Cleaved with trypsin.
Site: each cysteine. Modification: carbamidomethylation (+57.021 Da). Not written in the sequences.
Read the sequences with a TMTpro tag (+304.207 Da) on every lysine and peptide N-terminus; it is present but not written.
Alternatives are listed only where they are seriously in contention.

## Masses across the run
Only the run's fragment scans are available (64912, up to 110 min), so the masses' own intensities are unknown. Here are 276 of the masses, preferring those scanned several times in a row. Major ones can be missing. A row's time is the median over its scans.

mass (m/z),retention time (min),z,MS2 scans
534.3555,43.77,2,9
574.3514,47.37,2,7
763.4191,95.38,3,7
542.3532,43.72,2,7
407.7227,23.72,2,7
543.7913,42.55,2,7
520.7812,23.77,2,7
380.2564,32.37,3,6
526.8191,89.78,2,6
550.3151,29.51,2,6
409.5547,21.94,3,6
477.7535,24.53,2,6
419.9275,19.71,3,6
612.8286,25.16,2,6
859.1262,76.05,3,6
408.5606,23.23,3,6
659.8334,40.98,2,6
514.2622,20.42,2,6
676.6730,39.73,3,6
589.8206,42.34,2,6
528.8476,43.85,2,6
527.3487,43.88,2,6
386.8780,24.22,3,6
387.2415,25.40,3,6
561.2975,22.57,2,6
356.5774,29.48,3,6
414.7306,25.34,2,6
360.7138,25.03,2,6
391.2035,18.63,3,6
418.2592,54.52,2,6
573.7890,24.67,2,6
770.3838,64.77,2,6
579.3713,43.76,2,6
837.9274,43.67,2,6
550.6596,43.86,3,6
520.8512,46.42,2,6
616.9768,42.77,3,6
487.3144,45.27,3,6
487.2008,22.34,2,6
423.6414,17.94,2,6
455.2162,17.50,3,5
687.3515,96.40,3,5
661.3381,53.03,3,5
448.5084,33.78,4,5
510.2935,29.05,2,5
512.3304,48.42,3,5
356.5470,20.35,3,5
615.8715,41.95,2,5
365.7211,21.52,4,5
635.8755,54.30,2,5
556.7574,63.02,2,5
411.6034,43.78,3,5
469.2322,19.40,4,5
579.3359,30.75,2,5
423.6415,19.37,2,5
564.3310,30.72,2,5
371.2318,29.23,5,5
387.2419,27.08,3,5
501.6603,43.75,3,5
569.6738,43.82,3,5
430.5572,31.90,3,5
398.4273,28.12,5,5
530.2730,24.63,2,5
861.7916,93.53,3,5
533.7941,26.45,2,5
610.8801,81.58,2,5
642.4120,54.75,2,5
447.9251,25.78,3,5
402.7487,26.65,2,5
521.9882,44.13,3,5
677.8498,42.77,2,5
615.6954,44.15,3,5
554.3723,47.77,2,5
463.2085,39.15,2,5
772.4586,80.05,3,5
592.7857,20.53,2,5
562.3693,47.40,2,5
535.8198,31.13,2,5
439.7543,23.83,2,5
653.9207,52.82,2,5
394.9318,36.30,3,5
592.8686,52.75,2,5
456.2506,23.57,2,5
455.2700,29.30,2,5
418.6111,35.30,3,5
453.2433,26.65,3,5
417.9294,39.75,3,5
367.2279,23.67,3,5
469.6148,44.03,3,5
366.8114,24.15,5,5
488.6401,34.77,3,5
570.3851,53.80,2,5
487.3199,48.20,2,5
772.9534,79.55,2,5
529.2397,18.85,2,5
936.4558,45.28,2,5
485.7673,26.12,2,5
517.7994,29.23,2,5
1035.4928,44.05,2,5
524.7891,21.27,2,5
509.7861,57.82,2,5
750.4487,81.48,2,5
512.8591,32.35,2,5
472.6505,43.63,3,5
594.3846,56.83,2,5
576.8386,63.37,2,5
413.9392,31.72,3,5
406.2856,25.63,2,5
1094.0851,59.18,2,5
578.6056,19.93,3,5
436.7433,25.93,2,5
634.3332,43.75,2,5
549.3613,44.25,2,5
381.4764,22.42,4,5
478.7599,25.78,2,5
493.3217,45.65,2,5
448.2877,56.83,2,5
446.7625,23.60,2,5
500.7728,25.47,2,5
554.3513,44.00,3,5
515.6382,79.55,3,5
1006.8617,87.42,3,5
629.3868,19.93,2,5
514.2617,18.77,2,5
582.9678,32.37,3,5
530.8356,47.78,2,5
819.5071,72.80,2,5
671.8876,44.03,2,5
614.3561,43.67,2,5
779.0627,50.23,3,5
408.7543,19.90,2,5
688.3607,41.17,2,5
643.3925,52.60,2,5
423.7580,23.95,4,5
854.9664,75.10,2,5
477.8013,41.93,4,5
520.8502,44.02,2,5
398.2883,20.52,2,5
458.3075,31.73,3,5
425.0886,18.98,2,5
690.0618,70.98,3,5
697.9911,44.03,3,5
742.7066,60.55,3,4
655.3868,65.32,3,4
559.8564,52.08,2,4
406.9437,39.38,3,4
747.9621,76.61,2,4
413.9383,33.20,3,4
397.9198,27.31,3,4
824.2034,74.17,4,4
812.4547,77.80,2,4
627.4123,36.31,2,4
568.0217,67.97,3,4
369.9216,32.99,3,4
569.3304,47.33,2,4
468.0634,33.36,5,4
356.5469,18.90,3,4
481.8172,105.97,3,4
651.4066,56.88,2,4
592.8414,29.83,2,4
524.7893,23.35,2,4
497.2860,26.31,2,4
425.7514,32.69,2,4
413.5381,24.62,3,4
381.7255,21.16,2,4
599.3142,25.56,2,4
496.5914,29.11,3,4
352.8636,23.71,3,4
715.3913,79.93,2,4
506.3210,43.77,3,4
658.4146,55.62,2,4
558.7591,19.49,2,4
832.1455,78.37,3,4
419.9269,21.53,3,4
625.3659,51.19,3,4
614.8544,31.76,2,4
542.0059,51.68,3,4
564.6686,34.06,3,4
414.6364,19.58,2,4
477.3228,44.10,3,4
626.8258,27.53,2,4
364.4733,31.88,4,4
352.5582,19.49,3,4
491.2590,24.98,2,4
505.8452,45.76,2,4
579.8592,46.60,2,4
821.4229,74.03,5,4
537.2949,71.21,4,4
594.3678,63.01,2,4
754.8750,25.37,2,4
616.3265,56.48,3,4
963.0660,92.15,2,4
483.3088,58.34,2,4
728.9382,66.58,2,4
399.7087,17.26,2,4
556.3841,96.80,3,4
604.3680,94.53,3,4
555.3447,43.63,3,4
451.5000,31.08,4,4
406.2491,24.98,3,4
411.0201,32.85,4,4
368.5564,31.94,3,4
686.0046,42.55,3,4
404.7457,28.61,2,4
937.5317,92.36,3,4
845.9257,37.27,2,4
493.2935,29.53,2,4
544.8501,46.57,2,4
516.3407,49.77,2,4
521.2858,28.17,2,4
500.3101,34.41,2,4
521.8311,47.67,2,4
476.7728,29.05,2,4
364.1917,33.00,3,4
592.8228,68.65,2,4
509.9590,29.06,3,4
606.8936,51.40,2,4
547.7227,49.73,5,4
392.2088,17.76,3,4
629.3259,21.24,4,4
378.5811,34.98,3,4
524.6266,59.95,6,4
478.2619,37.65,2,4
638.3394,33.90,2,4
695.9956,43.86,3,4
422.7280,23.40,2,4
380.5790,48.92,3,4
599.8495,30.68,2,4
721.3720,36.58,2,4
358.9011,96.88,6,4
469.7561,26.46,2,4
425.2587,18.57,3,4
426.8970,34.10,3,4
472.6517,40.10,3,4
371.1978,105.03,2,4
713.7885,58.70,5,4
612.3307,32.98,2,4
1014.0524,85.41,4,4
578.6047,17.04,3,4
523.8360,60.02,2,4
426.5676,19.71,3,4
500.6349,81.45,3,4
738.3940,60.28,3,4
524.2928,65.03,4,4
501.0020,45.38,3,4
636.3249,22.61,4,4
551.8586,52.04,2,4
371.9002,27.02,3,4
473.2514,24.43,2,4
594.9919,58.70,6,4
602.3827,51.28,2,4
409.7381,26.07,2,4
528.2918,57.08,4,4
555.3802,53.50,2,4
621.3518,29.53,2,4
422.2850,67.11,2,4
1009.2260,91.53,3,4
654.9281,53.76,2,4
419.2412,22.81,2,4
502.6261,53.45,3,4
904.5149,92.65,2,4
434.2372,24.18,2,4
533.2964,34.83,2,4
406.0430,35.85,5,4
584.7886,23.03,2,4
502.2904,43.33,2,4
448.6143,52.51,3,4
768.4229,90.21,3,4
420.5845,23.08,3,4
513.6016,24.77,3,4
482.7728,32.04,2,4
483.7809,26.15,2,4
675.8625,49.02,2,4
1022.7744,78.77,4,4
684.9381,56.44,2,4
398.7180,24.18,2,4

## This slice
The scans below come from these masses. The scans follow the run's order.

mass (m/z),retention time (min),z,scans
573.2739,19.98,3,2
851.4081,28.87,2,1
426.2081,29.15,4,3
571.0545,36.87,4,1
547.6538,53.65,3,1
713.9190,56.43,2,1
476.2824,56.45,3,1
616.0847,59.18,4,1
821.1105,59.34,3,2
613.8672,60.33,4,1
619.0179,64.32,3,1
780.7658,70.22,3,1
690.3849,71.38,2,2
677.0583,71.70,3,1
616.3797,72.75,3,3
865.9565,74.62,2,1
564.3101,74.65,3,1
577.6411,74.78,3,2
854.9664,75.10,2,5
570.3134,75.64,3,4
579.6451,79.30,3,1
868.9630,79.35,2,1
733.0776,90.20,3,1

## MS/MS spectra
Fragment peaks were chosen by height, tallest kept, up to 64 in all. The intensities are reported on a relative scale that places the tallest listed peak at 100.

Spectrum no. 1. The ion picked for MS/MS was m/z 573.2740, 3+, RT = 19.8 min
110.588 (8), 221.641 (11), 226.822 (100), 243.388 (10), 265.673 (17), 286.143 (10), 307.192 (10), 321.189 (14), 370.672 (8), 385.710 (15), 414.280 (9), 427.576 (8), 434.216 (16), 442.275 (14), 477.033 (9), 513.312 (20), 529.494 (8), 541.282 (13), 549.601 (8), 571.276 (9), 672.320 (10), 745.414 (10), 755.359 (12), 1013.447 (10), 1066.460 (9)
Fragment matches:
m/z 434.216: y3
m/z 571.276: y4
m/z 286.143: y4 2+
m/z 672.320: y5
m/z 442.275: b1
m/z 221.641: b1 2+
m/z 513.312: b2
m/z 321.189: b3 2+
m/z 385.710: b4 2+
m/z 755.359: y6-CH4SO
m/z 1013.447: y8-CH4SO
m/z 414.280: a1
Peptide: HAQEEM(ox)THMQR (0.99)

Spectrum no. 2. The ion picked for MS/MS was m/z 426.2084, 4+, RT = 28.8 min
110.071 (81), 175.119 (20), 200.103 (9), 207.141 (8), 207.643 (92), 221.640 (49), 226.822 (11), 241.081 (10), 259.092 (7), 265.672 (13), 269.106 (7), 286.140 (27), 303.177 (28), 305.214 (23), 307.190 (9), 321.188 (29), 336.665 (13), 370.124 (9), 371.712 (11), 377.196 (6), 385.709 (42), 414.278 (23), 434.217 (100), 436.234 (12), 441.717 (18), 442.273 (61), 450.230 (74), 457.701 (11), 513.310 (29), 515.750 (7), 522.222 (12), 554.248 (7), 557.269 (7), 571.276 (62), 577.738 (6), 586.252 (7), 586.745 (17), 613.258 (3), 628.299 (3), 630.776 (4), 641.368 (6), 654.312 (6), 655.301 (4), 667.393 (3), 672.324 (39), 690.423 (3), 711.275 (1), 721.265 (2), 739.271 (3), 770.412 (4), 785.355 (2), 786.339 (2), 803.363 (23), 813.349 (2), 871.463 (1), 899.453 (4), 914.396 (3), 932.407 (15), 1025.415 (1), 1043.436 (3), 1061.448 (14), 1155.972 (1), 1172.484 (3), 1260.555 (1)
Relative to scan 1, the neutral mass is about 16.00 Da lighter. The peaks in common include scan 1's b1 2+, b2, b3 2+, b4 2+, y3, y4, y4 2+ and y5.
Fragment matches:
m/z 175.119: y1
m/z 303.177: y2
m/z 434.217: y3
m/z 571.276: y4
m/z 286.140: y4 2+
m/z 672.324: y5
m/z 336.665: y5 2+
m/z 803.363: y6
m/z 932.407: y7
m/z 1061.448: y8
m/z 1260.555: y10
m/z 630.776: y10 2+
m/z 442.273: b1
m/z 221.640: b1 2+
m/z 513.310: b2
m/z 641.368: b3
m/z 321.188: b3 2+
m/z 770.412: b4
m/z 385.709: b4 2+
m/z 899.453: b5
m/z 450.230: b5 2+
m/z 515.750: b6 2+
m/z 554.248: y4-NH3
m/z 654.312: y5-H2O
m/z 655.301: y5-NH3
m/z 785.355: y6-H2O
m/z 786.339: y6-NH3
m/z 914.396: y7-H2O
m/z 457.701: y7-H2O 2+
m/z 1043.436: y8-H2O
m/z 522.222: y8-H2O 2+
m/z 1172.484: y9-NH3
m/z 586.252: y9-H2O 2+
m/z 586.745: y9-NH3 2+
m/z 377.196: b4-NH3 2+
m/z 441.717: b5-NH3 2+
m/z 557.269: b7-H2O 2+
m/z 414.278: a1
m/z 871.463: a5
m/z 200.103: AQ internal
m/z 241.081: EE-H2O internal
m/z 259.092: EE internal
m/z 269.106: HM internal
m/z 110.071: immonium H
m/z 305.214: whole tag
Peptide: HAQEEMTHMQR (0.99)

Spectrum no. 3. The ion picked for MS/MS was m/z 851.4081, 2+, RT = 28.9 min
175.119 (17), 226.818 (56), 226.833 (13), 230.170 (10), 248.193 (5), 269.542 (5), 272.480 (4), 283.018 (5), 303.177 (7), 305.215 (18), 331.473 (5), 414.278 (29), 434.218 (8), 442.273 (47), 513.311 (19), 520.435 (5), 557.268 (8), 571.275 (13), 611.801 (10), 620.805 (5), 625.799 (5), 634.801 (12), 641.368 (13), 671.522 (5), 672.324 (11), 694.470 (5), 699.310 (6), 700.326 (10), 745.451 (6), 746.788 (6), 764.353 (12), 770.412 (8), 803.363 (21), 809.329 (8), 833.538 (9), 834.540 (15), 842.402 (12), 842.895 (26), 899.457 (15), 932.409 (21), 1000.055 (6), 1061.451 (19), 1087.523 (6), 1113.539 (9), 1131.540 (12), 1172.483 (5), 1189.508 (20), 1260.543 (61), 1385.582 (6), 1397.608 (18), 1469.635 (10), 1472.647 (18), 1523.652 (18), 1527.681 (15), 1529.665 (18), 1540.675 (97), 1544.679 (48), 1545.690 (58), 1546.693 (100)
Same neutral mass as scan 2, at another charge and at about the same time. The peaks in common include scan 2's y2, y3, y4, y5, y6, y7, y8 and y10.
Fragment matches:
m/z 175.119: y1
m/z 303.177: y2
m/z 434.218: y3
m/z 571.275: y4
m/z 672.324: y5
m/z 803.363: y6
m/z 932.409: y7
m/z 1061.451: y8
m/z 1189.508: y9
m/z 1260.543: y10
m/z 442.273: b1
m/z 513.311: b2
m/z 641.368: b3
m/z 770.412: b4
m/z 899.457: b5
m/z 1131.540: b7
m/z 634.801: b8 2+
m/z 700.326: b9 2+
m/z 764.353: b10 2+
m/z 1172.483: y9-NH3
m/z 1113.539: b7-H2O
m/z 557.268: b7-H2O 2+
m/z 625.799: b8-H2O 2+
m/z 414.278: a1
m/z 842.402: parent-H2O 2+
m/z 842.895: parent-NH3 2+
m/z 305.215: whole tag
Peptide: HAQEEMTHMQR (0.99)

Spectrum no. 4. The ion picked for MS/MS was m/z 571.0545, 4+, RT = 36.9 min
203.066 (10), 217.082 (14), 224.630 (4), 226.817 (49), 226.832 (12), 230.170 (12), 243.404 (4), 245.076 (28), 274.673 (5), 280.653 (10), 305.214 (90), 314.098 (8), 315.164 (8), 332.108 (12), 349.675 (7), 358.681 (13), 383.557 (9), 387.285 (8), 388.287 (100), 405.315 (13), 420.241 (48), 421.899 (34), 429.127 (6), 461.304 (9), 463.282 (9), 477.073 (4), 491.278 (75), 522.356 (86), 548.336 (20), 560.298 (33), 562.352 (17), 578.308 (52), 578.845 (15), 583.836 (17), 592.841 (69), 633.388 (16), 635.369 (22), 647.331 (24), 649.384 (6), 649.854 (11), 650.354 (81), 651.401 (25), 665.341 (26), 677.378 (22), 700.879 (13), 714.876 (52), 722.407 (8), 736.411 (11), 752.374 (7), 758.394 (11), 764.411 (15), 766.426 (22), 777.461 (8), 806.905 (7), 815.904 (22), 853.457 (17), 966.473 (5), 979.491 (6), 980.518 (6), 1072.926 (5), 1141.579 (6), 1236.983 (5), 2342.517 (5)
Fragment matches:
m/z 522.356: y2
m/z 651.401: y3
m/z 766.426: y4
m/z 853.457: y5
m/z 420.241: b1
m/z 491.278: b2
m/z 578.308: b3
m/z 665.341: b4
m/z 752.374: b5
m/z 592.841: b6 2+
m/z 650.354: b7 2+
m/z 714.876: b8 2+
m/z 758.394: b9 2+
m/z 815.904: b10 2+
m/z 633.388: y3-H2O
m/z 560.298: b3-H2O
m/z 647.331: b4-H2O
m/z 583.836: b6-H2O 2+
m/z 806.905: b10-H2O 2+
m/z 463.282: a2
m/z 203.066: SD internal
m/z 217.082: ES internal
m/z 245.076: DE internal
m/z 314.098: DES-H2O internal
m/z 332.108: DES internal
m/z 548.336: KD internal
m/z 562.352: EK internal
m/z 635.369: SKD internal
m/z 677.378: KDE internal
m/z 764.411: SKDE internal
m/z 305.214: whole tag
Peptide: DASSSKDESDEKA (0.99)

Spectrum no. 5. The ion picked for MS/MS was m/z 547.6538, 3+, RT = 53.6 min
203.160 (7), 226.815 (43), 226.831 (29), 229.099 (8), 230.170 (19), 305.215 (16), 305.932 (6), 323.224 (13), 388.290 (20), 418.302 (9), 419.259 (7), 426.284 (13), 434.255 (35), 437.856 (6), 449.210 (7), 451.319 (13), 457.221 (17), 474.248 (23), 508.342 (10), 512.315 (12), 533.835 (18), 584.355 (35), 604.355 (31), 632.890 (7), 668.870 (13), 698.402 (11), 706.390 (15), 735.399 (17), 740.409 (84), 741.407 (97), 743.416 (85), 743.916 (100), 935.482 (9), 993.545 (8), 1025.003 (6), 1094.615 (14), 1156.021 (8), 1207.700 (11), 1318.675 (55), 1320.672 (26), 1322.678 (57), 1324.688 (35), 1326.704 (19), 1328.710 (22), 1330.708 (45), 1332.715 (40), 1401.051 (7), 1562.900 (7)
Fragment matches:
m/z 474.248: y4
m/z 1094.615: y7
m/z 1207.700: y8
m/z 434.255: b1
m/z 604.355: b3
m/z 735.399: b4
m/z 584.355: b5 2+
m/z 632.890: b6 2+
m/z 698.402: b7 2+
m/z 457.221: y4-NH3
m/z 305.215: whole tag
Peptide: ELGMKPMAR (0.99)

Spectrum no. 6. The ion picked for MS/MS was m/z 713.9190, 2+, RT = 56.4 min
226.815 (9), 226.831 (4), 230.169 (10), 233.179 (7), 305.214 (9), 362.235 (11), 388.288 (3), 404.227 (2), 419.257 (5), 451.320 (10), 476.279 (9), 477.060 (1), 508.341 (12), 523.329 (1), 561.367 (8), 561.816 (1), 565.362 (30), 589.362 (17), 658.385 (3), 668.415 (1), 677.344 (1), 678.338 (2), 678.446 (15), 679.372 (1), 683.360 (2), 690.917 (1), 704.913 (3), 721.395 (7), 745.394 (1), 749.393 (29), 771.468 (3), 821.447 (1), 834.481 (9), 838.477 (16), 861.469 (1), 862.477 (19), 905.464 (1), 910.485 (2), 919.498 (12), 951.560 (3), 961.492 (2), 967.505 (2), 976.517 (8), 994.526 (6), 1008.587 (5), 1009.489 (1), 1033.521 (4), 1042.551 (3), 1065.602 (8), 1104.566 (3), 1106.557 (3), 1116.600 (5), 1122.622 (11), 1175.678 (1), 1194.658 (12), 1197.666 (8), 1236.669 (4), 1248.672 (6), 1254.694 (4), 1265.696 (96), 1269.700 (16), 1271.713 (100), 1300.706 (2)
Fragment matches:
m/z 451.320: y1
m/z 508.341: y2
m/z 565.362: y3
m/z 678.446: y4
m/z 838.477: y5
m/z 951.560: y6
m/z 1008.587: y7
m/z 1065.602: y8
m/z 362.235: b1
m/z 419.257: b2
m/z 476.279: b3
m/z 589.362: b4
m/z 749.393: b5
m/z 862.477: b6
m/z 919.498: b7
m/z 976.517: b8
m/z 821.447: y5-NH3
m/z 561.367: a4
m/z 721.395: a5
m/z 834.481: a6
m/z 704.913: parent-H2O 2+
m/z 305.214: whole tag
Peptide: GGGLCLGGK (0.99)

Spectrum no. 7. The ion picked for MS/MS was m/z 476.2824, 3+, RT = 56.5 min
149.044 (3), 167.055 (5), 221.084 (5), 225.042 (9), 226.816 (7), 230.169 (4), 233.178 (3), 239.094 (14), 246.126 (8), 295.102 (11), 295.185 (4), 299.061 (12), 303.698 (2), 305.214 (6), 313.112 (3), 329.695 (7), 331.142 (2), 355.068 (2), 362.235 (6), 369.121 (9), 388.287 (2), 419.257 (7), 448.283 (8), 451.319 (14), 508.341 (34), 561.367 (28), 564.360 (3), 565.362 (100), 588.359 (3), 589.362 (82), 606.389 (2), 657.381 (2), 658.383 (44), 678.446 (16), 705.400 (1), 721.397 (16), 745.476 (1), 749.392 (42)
Same neutral mass as scan 6, at another charge and at about the same time. Shared peaks include scan 6's b1, b2, b4, b5, y1, y2, y3 and y4.
Fragment matches:
m/z 451.319: y1
m/z 508.341: y2
m/z 565.362: y3
m/z 678.446: y4
m/z 362.235: b1
m/z 419.257: b2
m/z 589.362: b4
m/z 749.392: b5
m/z 448.283: a3
m/z 561.367: a4
m/z 721.397: a5
m/z 331.142: GLC internal
m/z 305.214: whole tag
Peptide: GGGLCLGGK (0.99)

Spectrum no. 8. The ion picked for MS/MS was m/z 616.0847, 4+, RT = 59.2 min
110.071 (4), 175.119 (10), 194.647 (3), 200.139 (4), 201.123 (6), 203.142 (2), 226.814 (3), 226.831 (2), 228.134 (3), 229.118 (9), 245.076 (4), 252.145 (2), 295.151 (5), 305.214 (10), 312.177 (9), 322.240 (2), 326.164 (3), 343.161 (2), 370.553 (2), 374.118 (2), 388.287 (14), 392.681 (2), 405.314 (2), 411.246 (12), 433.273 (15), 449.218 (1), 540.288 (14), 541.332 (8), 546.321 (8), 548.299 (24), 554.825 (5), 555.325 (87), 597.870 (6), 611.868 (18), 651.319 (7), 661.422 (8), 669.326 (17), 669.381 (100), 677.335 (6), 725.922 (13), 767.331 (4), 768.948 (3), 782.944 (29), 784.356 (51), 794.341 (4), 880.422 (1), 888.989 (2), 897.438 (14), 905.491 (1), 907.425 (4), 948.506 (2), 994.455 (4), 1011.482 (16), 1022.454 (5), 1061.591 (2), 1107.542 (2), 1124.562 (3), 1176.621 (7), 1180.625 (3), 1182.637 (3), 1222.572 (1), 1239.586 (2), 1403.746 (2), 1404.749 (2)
Fragment matches:
m/z 175.119: y1
m/z 312.177: y2
m/z 411.246: y3
m/z 540.288: y4
m/z 669.326: y5
m/z 784.356: y6
m/z 392.681: y6 2+
m/z 897.438: y7
m/z 449.218: y7 2+
m/z 1011.482: y8
m/z 1124.562: y9
m/z 1239.586: y10
m/z 433.273: b1
m/z 548.299: b2
m/z 677.335: b3
m/z 555.325: b4 2+
m/z 611.868: b5 2+
m/z 669.381: b6 2+
m/z 725.922: b7 2+
m/z 782.944: b8 2+
m/z 295.151: y2-NH3
m/z 651.319: y5-H2O
m/z 326.164: y5-H2O 2+
m/z 767.331: y6-NH3
m/z 880.422: y7-NH3
m/z 994.455: y8-NH3
m/z 1107.542: y9-NH3
m/z 1222.572: y10-NH3
m/z 948.506: y13-H2O 2+
m/z 546.321: b4-H2O 2+
m/z 200.139: IN-CO internal
m/z 201.123: LD-CO internal
m/z 228.134: IN internal
m/z 229.118: LD internal
m/z 245.076: DE internal
m/z 343.161: DIN internal
m/z 374.118: DEE internal
m/z 661.422: KLD internal
m/z 110.071: immonium H
m/z 305.214: whole tag
Peptide: QDEKLDINIDEEVHR (0.99)

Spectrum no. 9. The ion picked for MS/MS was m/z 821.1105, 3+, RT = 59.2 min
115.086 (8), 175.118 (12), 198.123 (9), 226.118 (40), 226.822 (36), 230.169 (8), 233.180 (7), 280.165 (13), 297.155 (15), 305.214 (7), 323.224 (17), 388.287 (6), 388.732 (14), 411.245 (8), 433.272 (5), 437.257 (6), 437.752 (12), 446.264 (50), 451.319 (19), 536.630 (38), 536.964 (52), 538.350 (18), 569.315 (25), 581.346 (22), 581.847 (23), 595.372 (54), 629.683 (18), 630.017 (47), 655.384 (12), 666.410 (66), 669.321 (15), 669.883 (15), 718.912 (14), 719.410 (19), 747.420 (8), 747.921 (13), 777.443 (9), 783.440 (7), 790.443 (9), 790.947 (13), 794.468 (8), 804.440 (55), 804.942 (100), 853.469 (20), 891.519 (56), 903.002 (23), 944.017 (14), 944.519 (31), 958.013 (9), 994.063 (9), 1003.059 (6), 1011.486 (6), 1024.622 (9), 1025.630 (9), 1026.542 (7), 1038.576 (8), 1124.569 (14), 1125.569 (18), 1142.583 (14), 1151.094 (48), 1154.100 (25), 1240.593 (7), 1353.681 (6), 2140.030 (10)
Same neutral mass as scan 8, in a different charge state and at about the same time. Recurring here: that scan's b1, y1, y3, y8 and y9.
Fragment matches:
m/z 175.118: y1
m/z 411.245: y3
m/z 1011.486: y8
m/z 1124.569: y9
m/z 433.272: b1
m/z 305.214: whole tag
m/z 1125.569: y9 isotope
Peptide: QDEKLDINIDEEVHR (0.90)

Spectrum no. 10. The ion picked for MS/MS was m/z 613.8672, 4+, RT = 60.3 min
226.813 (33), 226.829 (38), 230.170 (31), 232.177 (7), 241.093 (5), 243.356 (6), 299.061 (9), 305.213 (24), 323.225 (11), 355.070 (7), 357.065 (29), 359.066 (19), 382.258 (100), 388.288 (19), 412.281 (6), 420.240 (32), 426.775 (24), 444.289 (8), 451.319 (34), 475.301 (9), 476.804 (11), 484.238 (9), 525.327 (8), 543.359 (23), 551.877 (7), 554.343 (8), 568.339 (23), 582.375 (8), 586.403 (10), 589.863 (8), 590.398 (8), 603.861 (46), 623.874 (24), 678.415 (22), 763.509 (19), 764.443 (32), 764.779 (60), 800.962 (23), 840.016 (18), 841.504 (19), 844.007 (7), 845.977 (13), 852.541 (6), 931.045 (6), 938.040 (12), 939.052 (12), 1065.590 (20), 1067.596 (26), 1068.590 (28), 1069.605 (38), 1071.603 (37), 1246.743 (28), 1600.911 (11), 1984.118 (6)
Fragment matches:
m/z 763.509: y4
m/z 382.258: y4 2+
m/z 1246.743: y9
m/z 623.874: y9 2+
m/z 1600.911: y12
m/z 800.962: y12 2+
m/z 678.415: y13 3+
m/z 420.240: b1
m/z 852.541: b2
m/z 426.775: b2 2+
m/z 475.301: b3 2+
m/z 568.339: b4 2+
m/z 603.861: b5 2+
m/z 590.398: y2-NH3
m/z 484.238: PTGID internal
m/z 305.213: whole tag
Peptide: DKPWAPTGIDGVKR (0.90)

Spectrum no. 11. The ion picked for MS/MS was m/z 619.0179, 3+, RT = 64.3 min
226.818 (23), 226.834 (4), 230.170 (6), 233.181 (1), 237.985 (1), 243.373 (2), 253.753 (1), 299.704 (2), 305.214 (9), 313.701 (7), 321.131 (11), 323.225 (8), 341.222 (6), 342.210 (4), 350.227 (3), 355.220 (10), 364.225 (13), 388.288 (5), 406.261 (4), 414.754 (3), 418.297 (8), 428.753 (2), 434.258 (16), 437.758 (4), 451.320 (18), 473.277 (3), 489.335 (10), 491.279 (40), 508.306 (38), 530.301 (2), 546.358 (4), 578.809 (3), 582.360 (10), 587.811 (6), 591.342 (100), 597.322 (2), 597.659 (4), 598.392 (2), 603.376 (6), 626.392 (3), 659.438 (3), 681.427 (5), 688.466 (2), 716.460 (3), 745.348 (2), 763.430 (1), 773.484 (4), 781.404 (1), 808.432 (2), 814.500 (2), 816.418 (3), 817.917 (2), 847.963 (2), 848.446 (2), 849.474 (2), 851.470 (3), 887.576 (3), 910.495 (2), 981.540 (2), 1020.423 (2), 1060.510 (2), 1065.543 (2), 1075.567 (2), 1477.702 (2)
Fragment matches:
m/z 451.320: y1
m/z 582.360: y2
m/z 681.427: y3
m/z 341.222: y3 2+
m/z 910.495: y5
m/z 981.540: y6
m/z 418.297: b1
m/z 489.335: b2
m/z 626.392: b3
m/z 313.701: b3 2+
m/z 364.225: b4 2+
m/z 437.758: b5 2+
m/z 473.277: b6 2+
m/z 530.301: b7 2+
m/z 587.811: b8 2+
m/z 355.220: b4-H2O 2+
m/z 428.753: b5-H2O 2+
m/z 578.809: b8-H2O 2+
m/z 598.392: a3
m/z 305.214: whole tag
Peptide: IAHTFANDVMK (0.99)

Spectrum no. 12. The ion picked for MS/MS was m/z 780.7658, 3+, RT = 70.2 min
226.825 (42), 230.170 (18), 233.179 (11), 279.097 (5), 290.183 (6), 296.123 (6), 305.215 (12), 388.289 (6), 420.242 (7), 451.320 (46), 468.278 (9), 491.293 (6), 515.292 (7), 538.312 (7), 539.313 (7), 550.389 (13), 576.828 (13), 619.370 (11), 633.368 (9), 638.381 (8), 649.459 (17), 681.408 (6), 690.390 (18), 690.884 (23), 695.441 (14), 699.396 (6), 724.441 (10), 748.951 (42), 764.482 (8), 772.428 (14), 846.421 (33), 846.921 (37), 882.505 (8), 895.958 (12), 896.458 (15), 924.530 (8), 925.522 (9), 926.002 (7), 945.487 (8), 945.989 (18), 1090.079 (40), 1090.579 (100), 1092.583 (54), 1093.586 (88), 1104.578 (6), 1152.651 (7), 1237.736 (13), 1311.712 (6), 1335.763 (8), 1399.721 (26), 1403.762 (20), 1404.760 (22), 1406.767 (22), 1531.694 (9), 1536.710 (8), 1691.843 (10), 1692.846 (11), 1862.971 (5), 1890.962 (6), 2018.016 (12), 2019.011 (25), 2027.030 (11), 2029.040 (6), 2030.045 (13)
Fragment matches:
m/z 451.320: y1
m/z 550.389: y2
m/z 649.459: y3
m/z 764.482: y4
m/z 1311.712: y9
m/z 491.293: b1
m/z 772.428: b4
m/z 515.292: b6 2+
m/z 1691.843: b12
m/z 846.421: b12 2+
m/z 895.958: b13 2+
m/z 945.487: b14 2+
m/z 305.215: whole tag
m/z 846.921: b12 2+ isotope
m/z 896.458: b13 2+ isotope
m/z 1692.846: b12 isotope
Peptide: WE(-h2o)GITRPYSAEDVVK (0.80); or WEGIT(-h2o)RPYSAEDVVK (0.05)
Positional isomers that this scan does not fully resolve.

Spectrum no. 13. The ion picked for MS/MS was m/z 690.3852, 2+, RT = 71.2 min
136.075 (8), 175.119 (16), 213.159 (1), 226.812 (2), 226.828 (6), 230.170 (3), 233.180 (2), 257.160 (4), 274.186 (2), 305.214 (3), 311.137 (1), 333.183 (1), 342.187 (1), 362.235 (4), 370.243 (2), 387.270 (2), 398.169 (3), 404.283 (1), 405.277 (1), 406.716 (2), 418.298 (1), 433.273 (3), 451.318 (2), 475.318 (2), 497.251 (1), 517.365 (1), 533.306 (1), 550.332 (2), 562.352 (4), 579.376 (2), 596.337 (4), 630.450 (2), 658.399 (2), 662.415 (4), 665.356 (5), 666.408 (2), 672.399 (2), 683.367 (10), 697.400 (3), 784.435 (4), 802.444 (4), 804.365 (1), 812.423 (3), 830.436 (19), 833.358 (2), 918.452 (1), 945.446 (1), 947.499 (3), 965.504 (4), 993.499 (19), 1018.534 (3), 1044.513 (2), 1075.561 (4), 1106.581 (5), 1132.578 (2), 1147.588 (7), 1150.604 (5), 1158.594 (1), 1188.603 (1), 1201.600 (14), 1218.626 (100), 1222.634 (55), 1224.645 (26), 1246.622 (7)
Fragment matches:
m/z 175.119: y1
m/z 274.186: y2
m/z 387.270: y3
m/z 550.332: y4
m/z 697.400: y5
m/z 784.435: y6
m/z 947.499: y7
m/z 1018.534: y8
m/z 362.235: b1
m/z 433.273: b2
m/z 596.337: b3
m/z 683.367: b4
m/z 830.436: b5
m/z 993.499: b6
m/z 1106.581: b7
m/z 257.160: y2-NH3
m/z 370.243: y3-NH3
m/z 533.306: y4-NH3
m/z 665.356: b4-H2O
m/z 812.423: b5-H2O
m/z 405.277: a2
m/z 802.444: a5
m/z 965.504: a6
m/z 398.169: YSF internal
m/z 136.075: immonium Y
m/z 305.214: whole tag
Peptide: GAYSFYIVR (0.99)

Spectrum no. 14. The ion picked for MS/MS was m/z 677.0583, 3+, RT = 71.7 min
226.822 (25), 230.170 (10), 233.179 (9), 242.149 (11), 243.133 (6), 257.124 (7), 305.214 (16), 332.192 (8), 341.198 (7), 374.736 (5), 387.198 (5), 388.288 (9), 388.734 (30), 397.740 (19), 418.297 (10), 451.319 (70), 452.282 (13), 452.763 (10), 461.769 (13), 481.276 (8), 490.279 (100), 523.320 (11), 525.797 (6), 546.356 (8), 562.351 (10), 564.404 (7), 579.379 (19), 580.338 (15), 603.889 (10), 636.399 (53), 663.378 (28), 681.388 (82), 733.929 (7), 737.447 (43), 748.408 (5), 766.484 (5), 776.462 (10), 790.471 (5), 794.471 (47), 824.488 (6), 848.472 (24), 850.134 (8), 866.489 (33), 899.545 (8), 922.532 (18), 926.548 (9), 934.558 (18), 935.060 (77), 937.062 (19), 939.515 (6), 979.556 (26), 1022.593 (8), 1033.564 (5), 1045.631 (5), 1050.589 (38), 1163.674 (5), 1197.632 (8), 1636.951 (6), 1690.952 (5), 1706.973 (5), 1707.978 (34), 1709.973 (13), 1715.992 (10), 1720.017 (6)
Fragment matches:
m/z 451.319: y1
m/z 579.379: y2
m/z 636.399: y3
m/z 737.447: y4
m/z 866.489: y5
m/z 452.282: b1
m/z 523.320: b2
m/z 580.338: b3
m/z 681.388: b4
m/z 794.471: b5
m/z 922.532: b6
m/z 979.556: b7
m/z 1050.589: b8
m/z 1163.674: b9
m/z 562.351: y2-NH3
m/z 848.472: y5-H2O
m/z 663.378: b4-H2O
m/z 776.462: b5-H2O
m/z 1033.564: b8-NH3
m/z 1022.593: a8
m/z 242.149: LQ internal
m/z 243.133: IE internal
m/z 257.124: QGA internal
m/z 305.214: whole tag
Peptide: FAGTLQGAIETGQK (0.99)

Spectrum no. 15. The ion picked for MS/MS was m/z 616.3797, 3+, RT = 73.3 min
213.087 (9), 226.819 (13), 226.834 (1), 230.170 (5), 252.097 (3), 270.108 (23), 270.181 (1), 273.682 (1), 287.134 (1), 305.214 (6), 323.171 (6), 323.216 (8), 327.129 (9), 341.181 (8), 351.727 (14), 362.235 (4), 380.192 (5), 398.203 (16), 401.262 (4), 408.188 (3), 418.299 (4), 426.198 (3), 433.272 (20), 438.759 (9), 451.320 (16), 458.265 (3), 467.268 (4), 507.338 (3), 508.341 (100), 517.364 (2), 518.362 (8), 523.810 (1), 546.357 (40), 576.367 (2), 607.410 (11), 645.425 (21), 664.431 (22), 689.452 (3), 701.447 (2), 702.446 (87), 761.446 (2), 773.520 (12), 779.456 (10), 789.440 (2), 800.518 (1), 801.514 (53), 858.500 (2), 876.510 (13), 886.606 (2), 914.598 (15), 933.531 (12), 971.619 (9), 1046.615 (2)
Fragment matches:
m/z 451.320: y1
m/z 508.341: y2
m/z 607.410: y3
m/z 664.431: y4
m/z 779.456: y5
m/z 876.510: y6
m/z 438.759: y6 2+
m/z 933.531: y7
m/z 467.268: y7 2+
m/z 1046.615: y8
m/z 523.810: y8 2+
m/z 362.235: b1
m/z 433.272: b2
m/z 546.357: b3
m/z 645.425: b4
m/z 702.446: b5
m/z 801.514: b6
m/z 914.598: b7
m/z 971.619: b8
m/z 518.362: a3
m/z 773.520: a6
m/z 886.606: a7
m/z 213.087: PN(deam) internal
m/z 270.108: GPN(deam) internal
m/z 270.181: IVG internal
m/z 327.129: GPN(deam)G internal
m/z 426.198: PN(deam)GVG internal
m/z 305.214: whole tag
Peptide: GAIVGVIGPN(deam)GVGK (0.99)

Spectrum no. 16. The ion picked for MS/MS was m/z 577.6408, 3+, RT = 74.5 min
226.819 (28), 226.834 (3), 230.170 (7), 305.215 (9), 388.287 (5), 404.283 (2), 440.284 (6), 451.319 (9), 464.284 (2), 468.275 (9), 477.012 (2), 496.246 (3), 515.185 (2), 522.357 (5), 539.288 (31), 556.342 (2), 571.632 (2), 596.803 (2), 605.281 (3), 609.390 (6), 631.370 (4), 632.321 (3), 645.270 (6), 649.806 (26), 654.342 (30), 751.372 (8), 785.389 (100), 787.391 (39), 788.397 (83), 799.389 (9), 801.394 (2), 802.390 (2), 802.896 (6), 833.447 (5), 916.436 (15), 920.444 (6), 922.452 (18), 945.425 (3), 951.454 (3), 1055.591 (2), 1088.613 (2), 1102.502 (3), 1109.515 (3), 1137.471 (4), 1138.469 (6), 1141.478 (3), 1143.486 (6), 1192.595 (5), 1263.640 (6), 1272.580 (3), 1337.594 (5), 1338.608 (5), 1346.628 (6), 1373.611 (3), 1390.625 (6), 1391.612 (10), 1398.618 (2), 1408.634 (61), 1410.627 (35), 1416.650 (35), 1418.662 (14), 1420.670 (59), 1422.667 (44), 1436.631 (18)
Fragment matches: none
Peptide: no peptide assigned

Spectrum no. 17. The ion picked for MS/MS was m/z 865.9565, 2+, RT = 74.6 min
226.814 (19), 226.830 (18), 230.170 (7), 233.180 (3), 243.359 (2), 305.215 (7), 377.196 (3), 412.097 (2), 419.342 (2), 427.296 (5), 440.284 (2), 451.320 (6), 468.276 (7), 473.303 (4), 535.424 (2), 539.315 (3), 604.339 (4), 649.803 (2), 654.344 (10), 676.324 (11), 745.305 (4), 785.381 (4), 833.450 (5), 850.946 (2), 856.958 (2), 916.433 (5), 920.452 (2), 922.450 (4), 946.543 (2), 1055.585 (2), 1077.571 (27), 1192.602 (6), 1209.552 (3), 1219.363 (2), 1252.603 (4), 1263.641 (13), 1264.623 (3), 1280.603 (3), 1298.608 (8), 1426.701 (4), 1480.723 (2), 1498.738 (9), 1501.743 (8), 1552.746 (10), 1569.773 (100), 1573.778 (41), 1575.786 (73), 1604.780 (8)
Fragment matches: none
Peptide: unidentified

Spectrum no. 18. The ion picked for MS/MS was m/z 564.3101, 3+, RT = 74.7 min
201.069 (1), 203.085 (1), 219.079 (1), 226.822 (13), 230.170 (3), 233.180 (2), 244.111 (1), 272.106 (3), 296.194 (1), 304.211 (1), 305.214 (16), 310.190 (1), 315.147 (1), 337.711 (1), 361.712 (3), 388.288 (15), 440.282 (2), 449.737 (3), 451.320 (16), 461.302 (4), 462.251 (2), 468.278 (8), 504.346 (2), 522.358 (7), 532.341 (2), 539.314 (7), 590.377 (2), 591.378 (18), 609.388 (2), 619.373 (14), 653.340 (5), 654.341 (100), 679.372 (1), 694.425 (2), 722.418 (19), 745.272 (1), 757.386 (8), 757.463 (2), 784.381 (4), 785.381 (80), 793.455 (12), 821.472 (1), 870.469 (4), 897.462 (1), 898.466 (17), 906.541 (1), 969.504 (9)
Fragment matches:
m/z 451.320: y1
m/z 522.358: y2
m/z 591.378: y3
m/z 296.194: y3 2+
m/z 722.418: y4
m/z 361.712: y4 2+
m/z 793.455: y5
m/z 906.541: y6
m/z 468.278: b1
m/z 539.314: b2
m/z 654.341: b3
m/z 785.381: b4
m/z 898.466: b5
m/z 969.504: b6
m/z 504.346: y2-H2O
m/z 440.282: a1
m/z 757.386: a4
m/z 870.469: a5
m/z 201.069: MS(-h2o) internal
m/z 203.085: AM internal
m/z 272.106: AMS(-h2o) internal
m/z 305.214: whole tag
Peptide: YADMLAMS(-h2o)AK (0.90)

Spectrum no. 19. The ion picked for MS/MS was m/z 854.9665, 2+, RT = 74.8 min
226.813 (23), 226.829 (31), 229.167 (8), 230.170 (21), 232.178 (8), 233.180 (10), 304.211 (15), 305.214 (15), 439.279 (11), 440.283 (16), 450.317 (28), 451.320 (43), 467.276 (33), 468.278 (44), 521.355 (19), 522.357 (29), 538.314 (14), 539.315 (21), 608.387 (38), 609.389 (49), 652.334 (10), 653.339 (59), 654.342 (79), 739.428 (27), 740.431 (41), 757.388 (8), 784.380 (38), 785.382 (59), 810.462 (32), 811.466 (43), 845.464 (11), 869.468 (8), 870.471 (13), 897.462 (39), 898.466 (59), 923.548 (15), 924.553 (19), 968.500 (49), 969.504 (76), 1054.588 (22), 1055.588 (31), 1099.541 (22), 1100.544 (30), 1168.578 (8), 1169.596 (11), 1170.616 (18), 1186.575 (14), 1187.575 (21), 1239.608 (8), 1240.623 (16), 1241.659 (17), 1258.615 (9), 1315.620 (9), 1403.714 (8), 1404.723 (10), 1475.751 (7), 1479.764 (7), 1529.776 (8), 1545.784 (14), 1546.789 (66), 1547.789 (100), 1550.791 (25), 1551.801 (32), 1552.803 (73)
Relative to scan 18, the neutral mass is about 18.01 Da heavier. Shared peaks include that scan's b1, b2, b3, b4, b5, b6, y1 and y2. Moved by the same mass: scan 18's y3 to 609.389, y4 to 740.431, y5 to 811.466, y6 to 924.553.
Fragment matches:
m/z 451.320: y1
m/z 522.357: y2
m/z 609.389: y3
m/z 740.431: y4
m/z 811.466: y5
m/z 924.553: y6
m/z 1055.588: y7
m/z 1170.616: y8
m/z 1241.659: y9
m/z 468.278: b1
m/z 539.315: b2
m/z 654.342: b3
m/z 785.382: b4
m/z 898.466: b5
m/z 969.504: b6
m/z 1100.544: b7
m/z 1187.575: b8
m/z 1258.615: b9
m/z 440.283: a1
m/z 757.388: a4
m/z 870.471: a5
m/z 305.214: whole tag
Peptide: YADMLAMSAK (0.99)

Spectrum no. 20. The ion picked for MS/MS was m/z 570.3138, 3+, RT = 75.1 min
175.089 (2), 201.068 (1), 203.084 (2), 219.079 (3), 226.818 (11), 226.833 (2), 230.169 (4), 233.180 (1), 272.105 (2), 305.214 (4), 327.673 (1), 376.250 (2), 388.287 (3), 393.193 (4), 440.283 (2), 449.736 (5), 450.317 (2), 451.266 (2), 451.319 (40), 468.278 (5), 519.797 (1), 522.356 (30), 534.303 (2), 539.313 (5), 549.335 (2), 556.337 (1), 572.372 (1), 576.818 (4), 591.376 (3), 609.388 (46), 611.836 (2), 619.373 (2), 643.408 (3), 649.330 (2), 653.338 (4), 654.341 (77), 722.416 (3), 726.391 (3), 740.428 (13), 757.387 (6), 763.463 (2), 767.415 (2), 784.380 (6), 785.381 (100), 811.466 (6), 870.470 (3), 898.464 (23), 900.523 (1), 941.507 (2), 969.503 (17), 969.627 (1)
Same neutral mass as scan 19, in a different charge state and at about the same time. The peaks in common include scan 19's b4, b5, b6, y1, y2, y3, y4 and y5.
Fragment matches:
m/z 451.319: y1
m/z 522.356: y2
m/z 609.388: y3
m/z 740.428: y4
m/z 811.466: y5
m/z 468.278: b1
m/z 539.313: b2
m/z 654.341: b3
m/z 785.381: b4
m/z 898.464: b5
m/z 969.503: b6
m/z 591.376: y3-H2O
m/z 722.416: y4-H2O
m/z 440.283: a1
m/z 757.387: a4
m/z 870.470: a5
m/z 941.507: a6
m/z 175.089: AM-CO internal
m/z 201.068: MS-H2O internal
m/z 203.084: AM internal
m/z 219.079: MS internal
m/z 305.214: whole tag
Peptide: YADMLAMSAK (0.99)

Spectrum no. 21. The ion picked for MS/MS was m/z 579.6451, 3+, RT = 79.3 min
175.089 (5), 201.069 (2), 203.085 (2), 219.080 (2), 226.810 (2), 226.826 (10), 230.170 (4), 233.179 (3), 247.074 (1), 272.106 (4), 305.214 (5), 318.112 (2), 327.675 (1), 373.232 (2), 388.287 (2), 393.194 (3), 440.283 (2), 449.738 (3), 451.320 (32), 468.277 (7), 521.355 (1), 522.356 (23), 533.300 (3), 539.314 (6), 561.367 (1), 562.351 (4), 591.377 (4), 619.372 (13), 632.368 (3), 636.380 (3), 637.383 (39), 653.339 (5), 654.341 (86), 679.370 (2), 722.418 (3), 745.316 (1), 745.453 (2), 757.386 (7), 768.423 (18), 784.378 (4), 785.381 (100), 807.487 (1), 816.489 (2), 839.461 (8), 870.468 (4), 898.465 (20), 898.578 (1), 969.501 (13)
Against scan 20, this peptide measures about 27.99 Da heavier. Shared peaks include scan 20's b1, b2, b3, b4, b5, b6, y1 and y2. Shifted by that mass: that scan's y3 to 637.383, y4 to 768.423, y5 to 839.461.
Fragment matches:
m/z 451.320: y1
m/z 522.356: y2
m/z 637.383: y3
m/z 768.423: y4
m/z 839.461: y5
m/z 468.277: b1
m/z 539.314: b2
m/z 654.341: b3
m/z 785.381: b4
m/z 898.465: b5
m/z 969.501: b6
m/z 619.372: y3-H2O
m/z 440.283: a1
m/z 757.386: a4
m/z 870.468: a5
m/z 175.089: AM-CO internal
m/z 203.085: AM internal
m/z 219.080: DM-CO internal
m/z 247.074: DM internal
m/z 318.112: ADM internal
m/z 305.214: whole tag
Peptide: YADMLAMS(fo)AK (0.90)

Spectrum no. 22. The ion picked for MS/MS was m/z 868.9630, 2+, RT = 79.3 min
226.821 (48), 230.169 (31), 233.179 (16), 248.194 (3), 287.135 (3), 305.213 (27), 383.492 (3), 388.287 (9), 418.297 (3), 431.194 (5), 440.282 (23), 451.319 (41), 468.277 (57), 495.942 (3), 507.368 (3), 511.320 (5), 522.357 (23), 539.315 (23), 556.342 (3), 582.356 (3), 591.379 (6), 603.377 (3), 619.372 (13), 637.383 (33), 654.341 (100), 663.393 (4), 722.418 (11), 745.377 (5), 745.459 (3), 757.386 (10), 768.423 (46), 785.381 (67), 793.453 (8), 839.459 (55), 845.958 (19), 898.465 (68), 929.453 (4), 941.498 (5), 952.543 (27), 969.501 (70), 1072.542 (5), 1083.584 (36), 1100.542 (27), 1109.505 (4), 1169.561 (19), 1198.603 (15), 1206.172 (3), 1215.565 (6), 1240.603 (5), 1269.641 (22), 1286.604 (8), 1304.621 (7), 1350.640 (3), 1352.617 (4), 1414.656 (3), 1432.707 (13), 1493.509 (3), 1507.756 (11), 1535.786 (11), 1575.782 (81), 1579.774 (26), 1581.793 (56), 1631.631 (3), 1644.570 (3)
Same neutral mass as scan 21, at another charge and at about the same time. The peaks in common include scan 21's b4, b5, b6, y1, y2, y3, y4 and y5.
Fragment matches:
m/z 451.319: y1
m/z 522.357: y2
m/z 637.383: y3
m/z 768.423: y4
m/z 839.459: y5
m/z 952.543: y6
m/z 1083.584: y7
m/z 1198.603: y8
m/z 1269.641: y9
m/z 468.277: b1
m/z 539.315: b2
m/z 654.341: b3
m/z 785.381: b4
m/z 898.465: b5
m/z 969.501: b6
m/z 1100.542: b7
m/z 1215.565: b8
m/z 1286.604: b9
m/z 619.372: y3-H2O
m/z 440.282: a1
m/z 511.320: a2
m/z 757.386: a4
m/z 1072.542: a7
m/z 431.194: ADML internal
m/z 305.213: whole tag
Peptide: YADMLAMS(fo)AK (0.90)

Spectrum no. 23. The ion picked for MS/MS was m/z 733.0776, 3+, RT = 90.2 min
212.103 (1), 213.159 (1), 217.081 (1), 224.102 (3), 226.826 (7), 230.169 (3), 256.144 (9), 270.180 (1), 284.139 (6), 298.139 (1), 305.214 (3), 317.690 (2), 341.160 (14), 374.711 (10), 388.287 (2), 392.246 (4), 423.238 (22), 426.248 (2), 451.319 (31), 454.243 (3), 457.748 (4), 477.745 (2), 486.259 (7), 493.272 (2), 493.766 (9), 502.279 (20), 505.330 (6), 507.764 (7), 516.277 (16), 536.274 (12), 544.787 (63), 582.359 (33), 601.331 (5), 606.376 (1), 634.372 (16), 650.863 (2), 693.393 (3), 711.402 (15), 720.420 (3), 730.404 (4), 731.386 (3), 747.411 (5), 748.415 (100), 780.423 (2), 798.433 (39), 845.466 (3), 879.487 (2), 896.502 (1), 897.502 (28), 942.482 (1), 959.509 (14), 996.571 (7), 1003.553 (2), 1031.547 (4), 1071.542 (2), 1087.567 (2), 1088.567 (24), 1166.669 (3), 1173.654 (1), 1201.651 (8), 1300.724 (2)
Fragment matches:
m/z 451.319: y1
m/z 582.359: y2
m/z 711.402: y3
m/z 798.433: y4
m/z 897.502: y5
m/z 996.571: y6
m/z 1166.669: y8
m/z 392.246: b1
m/z 505.330: b2
m/z 634.372: b3
m/z 748.415: b4
m/z 845.466: b5
m/z 1031.547: b6
m/z 1088.567: b7
m/z 1201.651: b8
m/z 1300.724: b9
m/z 693.393: y3-H2O
m/z 780.423: y4-H2O
m/z 879.487: y5-H2O
m/z 730.404: b4-H2O
m/z 731.386: b4-NH3
m/z 1071.542: b7-NH3
m/z 606.376: a3
m/z 720.420: a4
m/z 1003.553: a6
m/z 1173.654: a8
m/z 212.103: NP internal
m/z 213.159: LV internal
m/z 217.081: SE internal
m/z 256.144: PW-CO internal
m/z 270.180: GLV internal
m/z 284.139: PW internal
m/z 341.160: PWG internal
m/z 454.243: PWGL internal
m/z 305.214: whole tag
Peptide: SLENPWGLVVSEMK (0.99)

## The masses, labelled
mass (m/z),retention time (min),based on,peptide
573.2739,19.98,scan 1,HAQEEM(ox)THMQR
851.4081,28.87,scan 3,HAQEEMTHMQR
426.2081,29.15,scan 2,HAQEEMTHMQR
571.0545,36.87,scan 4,DASSSKDESDEKA
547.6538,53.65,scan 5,ELGMKPMAR
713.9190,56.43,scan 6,GGGLCLGGK
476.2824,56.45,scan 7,GGGLCLGGK
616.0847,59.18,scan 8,QDEKLDINIDEEVHR
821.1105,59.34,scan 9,QDEKLDINIDEEVHR
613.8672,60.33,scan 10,DKPWAPTGIDGVKR
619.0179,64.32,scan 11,IAHTFANDVMK
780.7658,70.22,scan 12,WE(-h2o)GITRPYSAEDVVK (site uncertain)
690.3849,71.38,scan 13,GAYSFYIVR
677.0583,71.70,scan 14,FAGTLQGAIETGQK
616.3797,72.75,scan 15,GAIVGVIGPN(deam)GVGK
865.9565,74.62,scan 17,no label
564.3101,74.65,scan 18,YADMLAMS(-h2o)AK
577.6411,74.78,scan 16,no label
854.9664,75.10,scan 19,YADMLAMSAK
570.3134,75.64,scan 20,YADMLAMSAK
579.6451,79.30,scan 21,YADMLAMS(fo)AK
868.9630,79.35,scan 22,YADMLAMS(fo)AK
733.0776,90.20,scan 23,SLENPWGLVVSEMK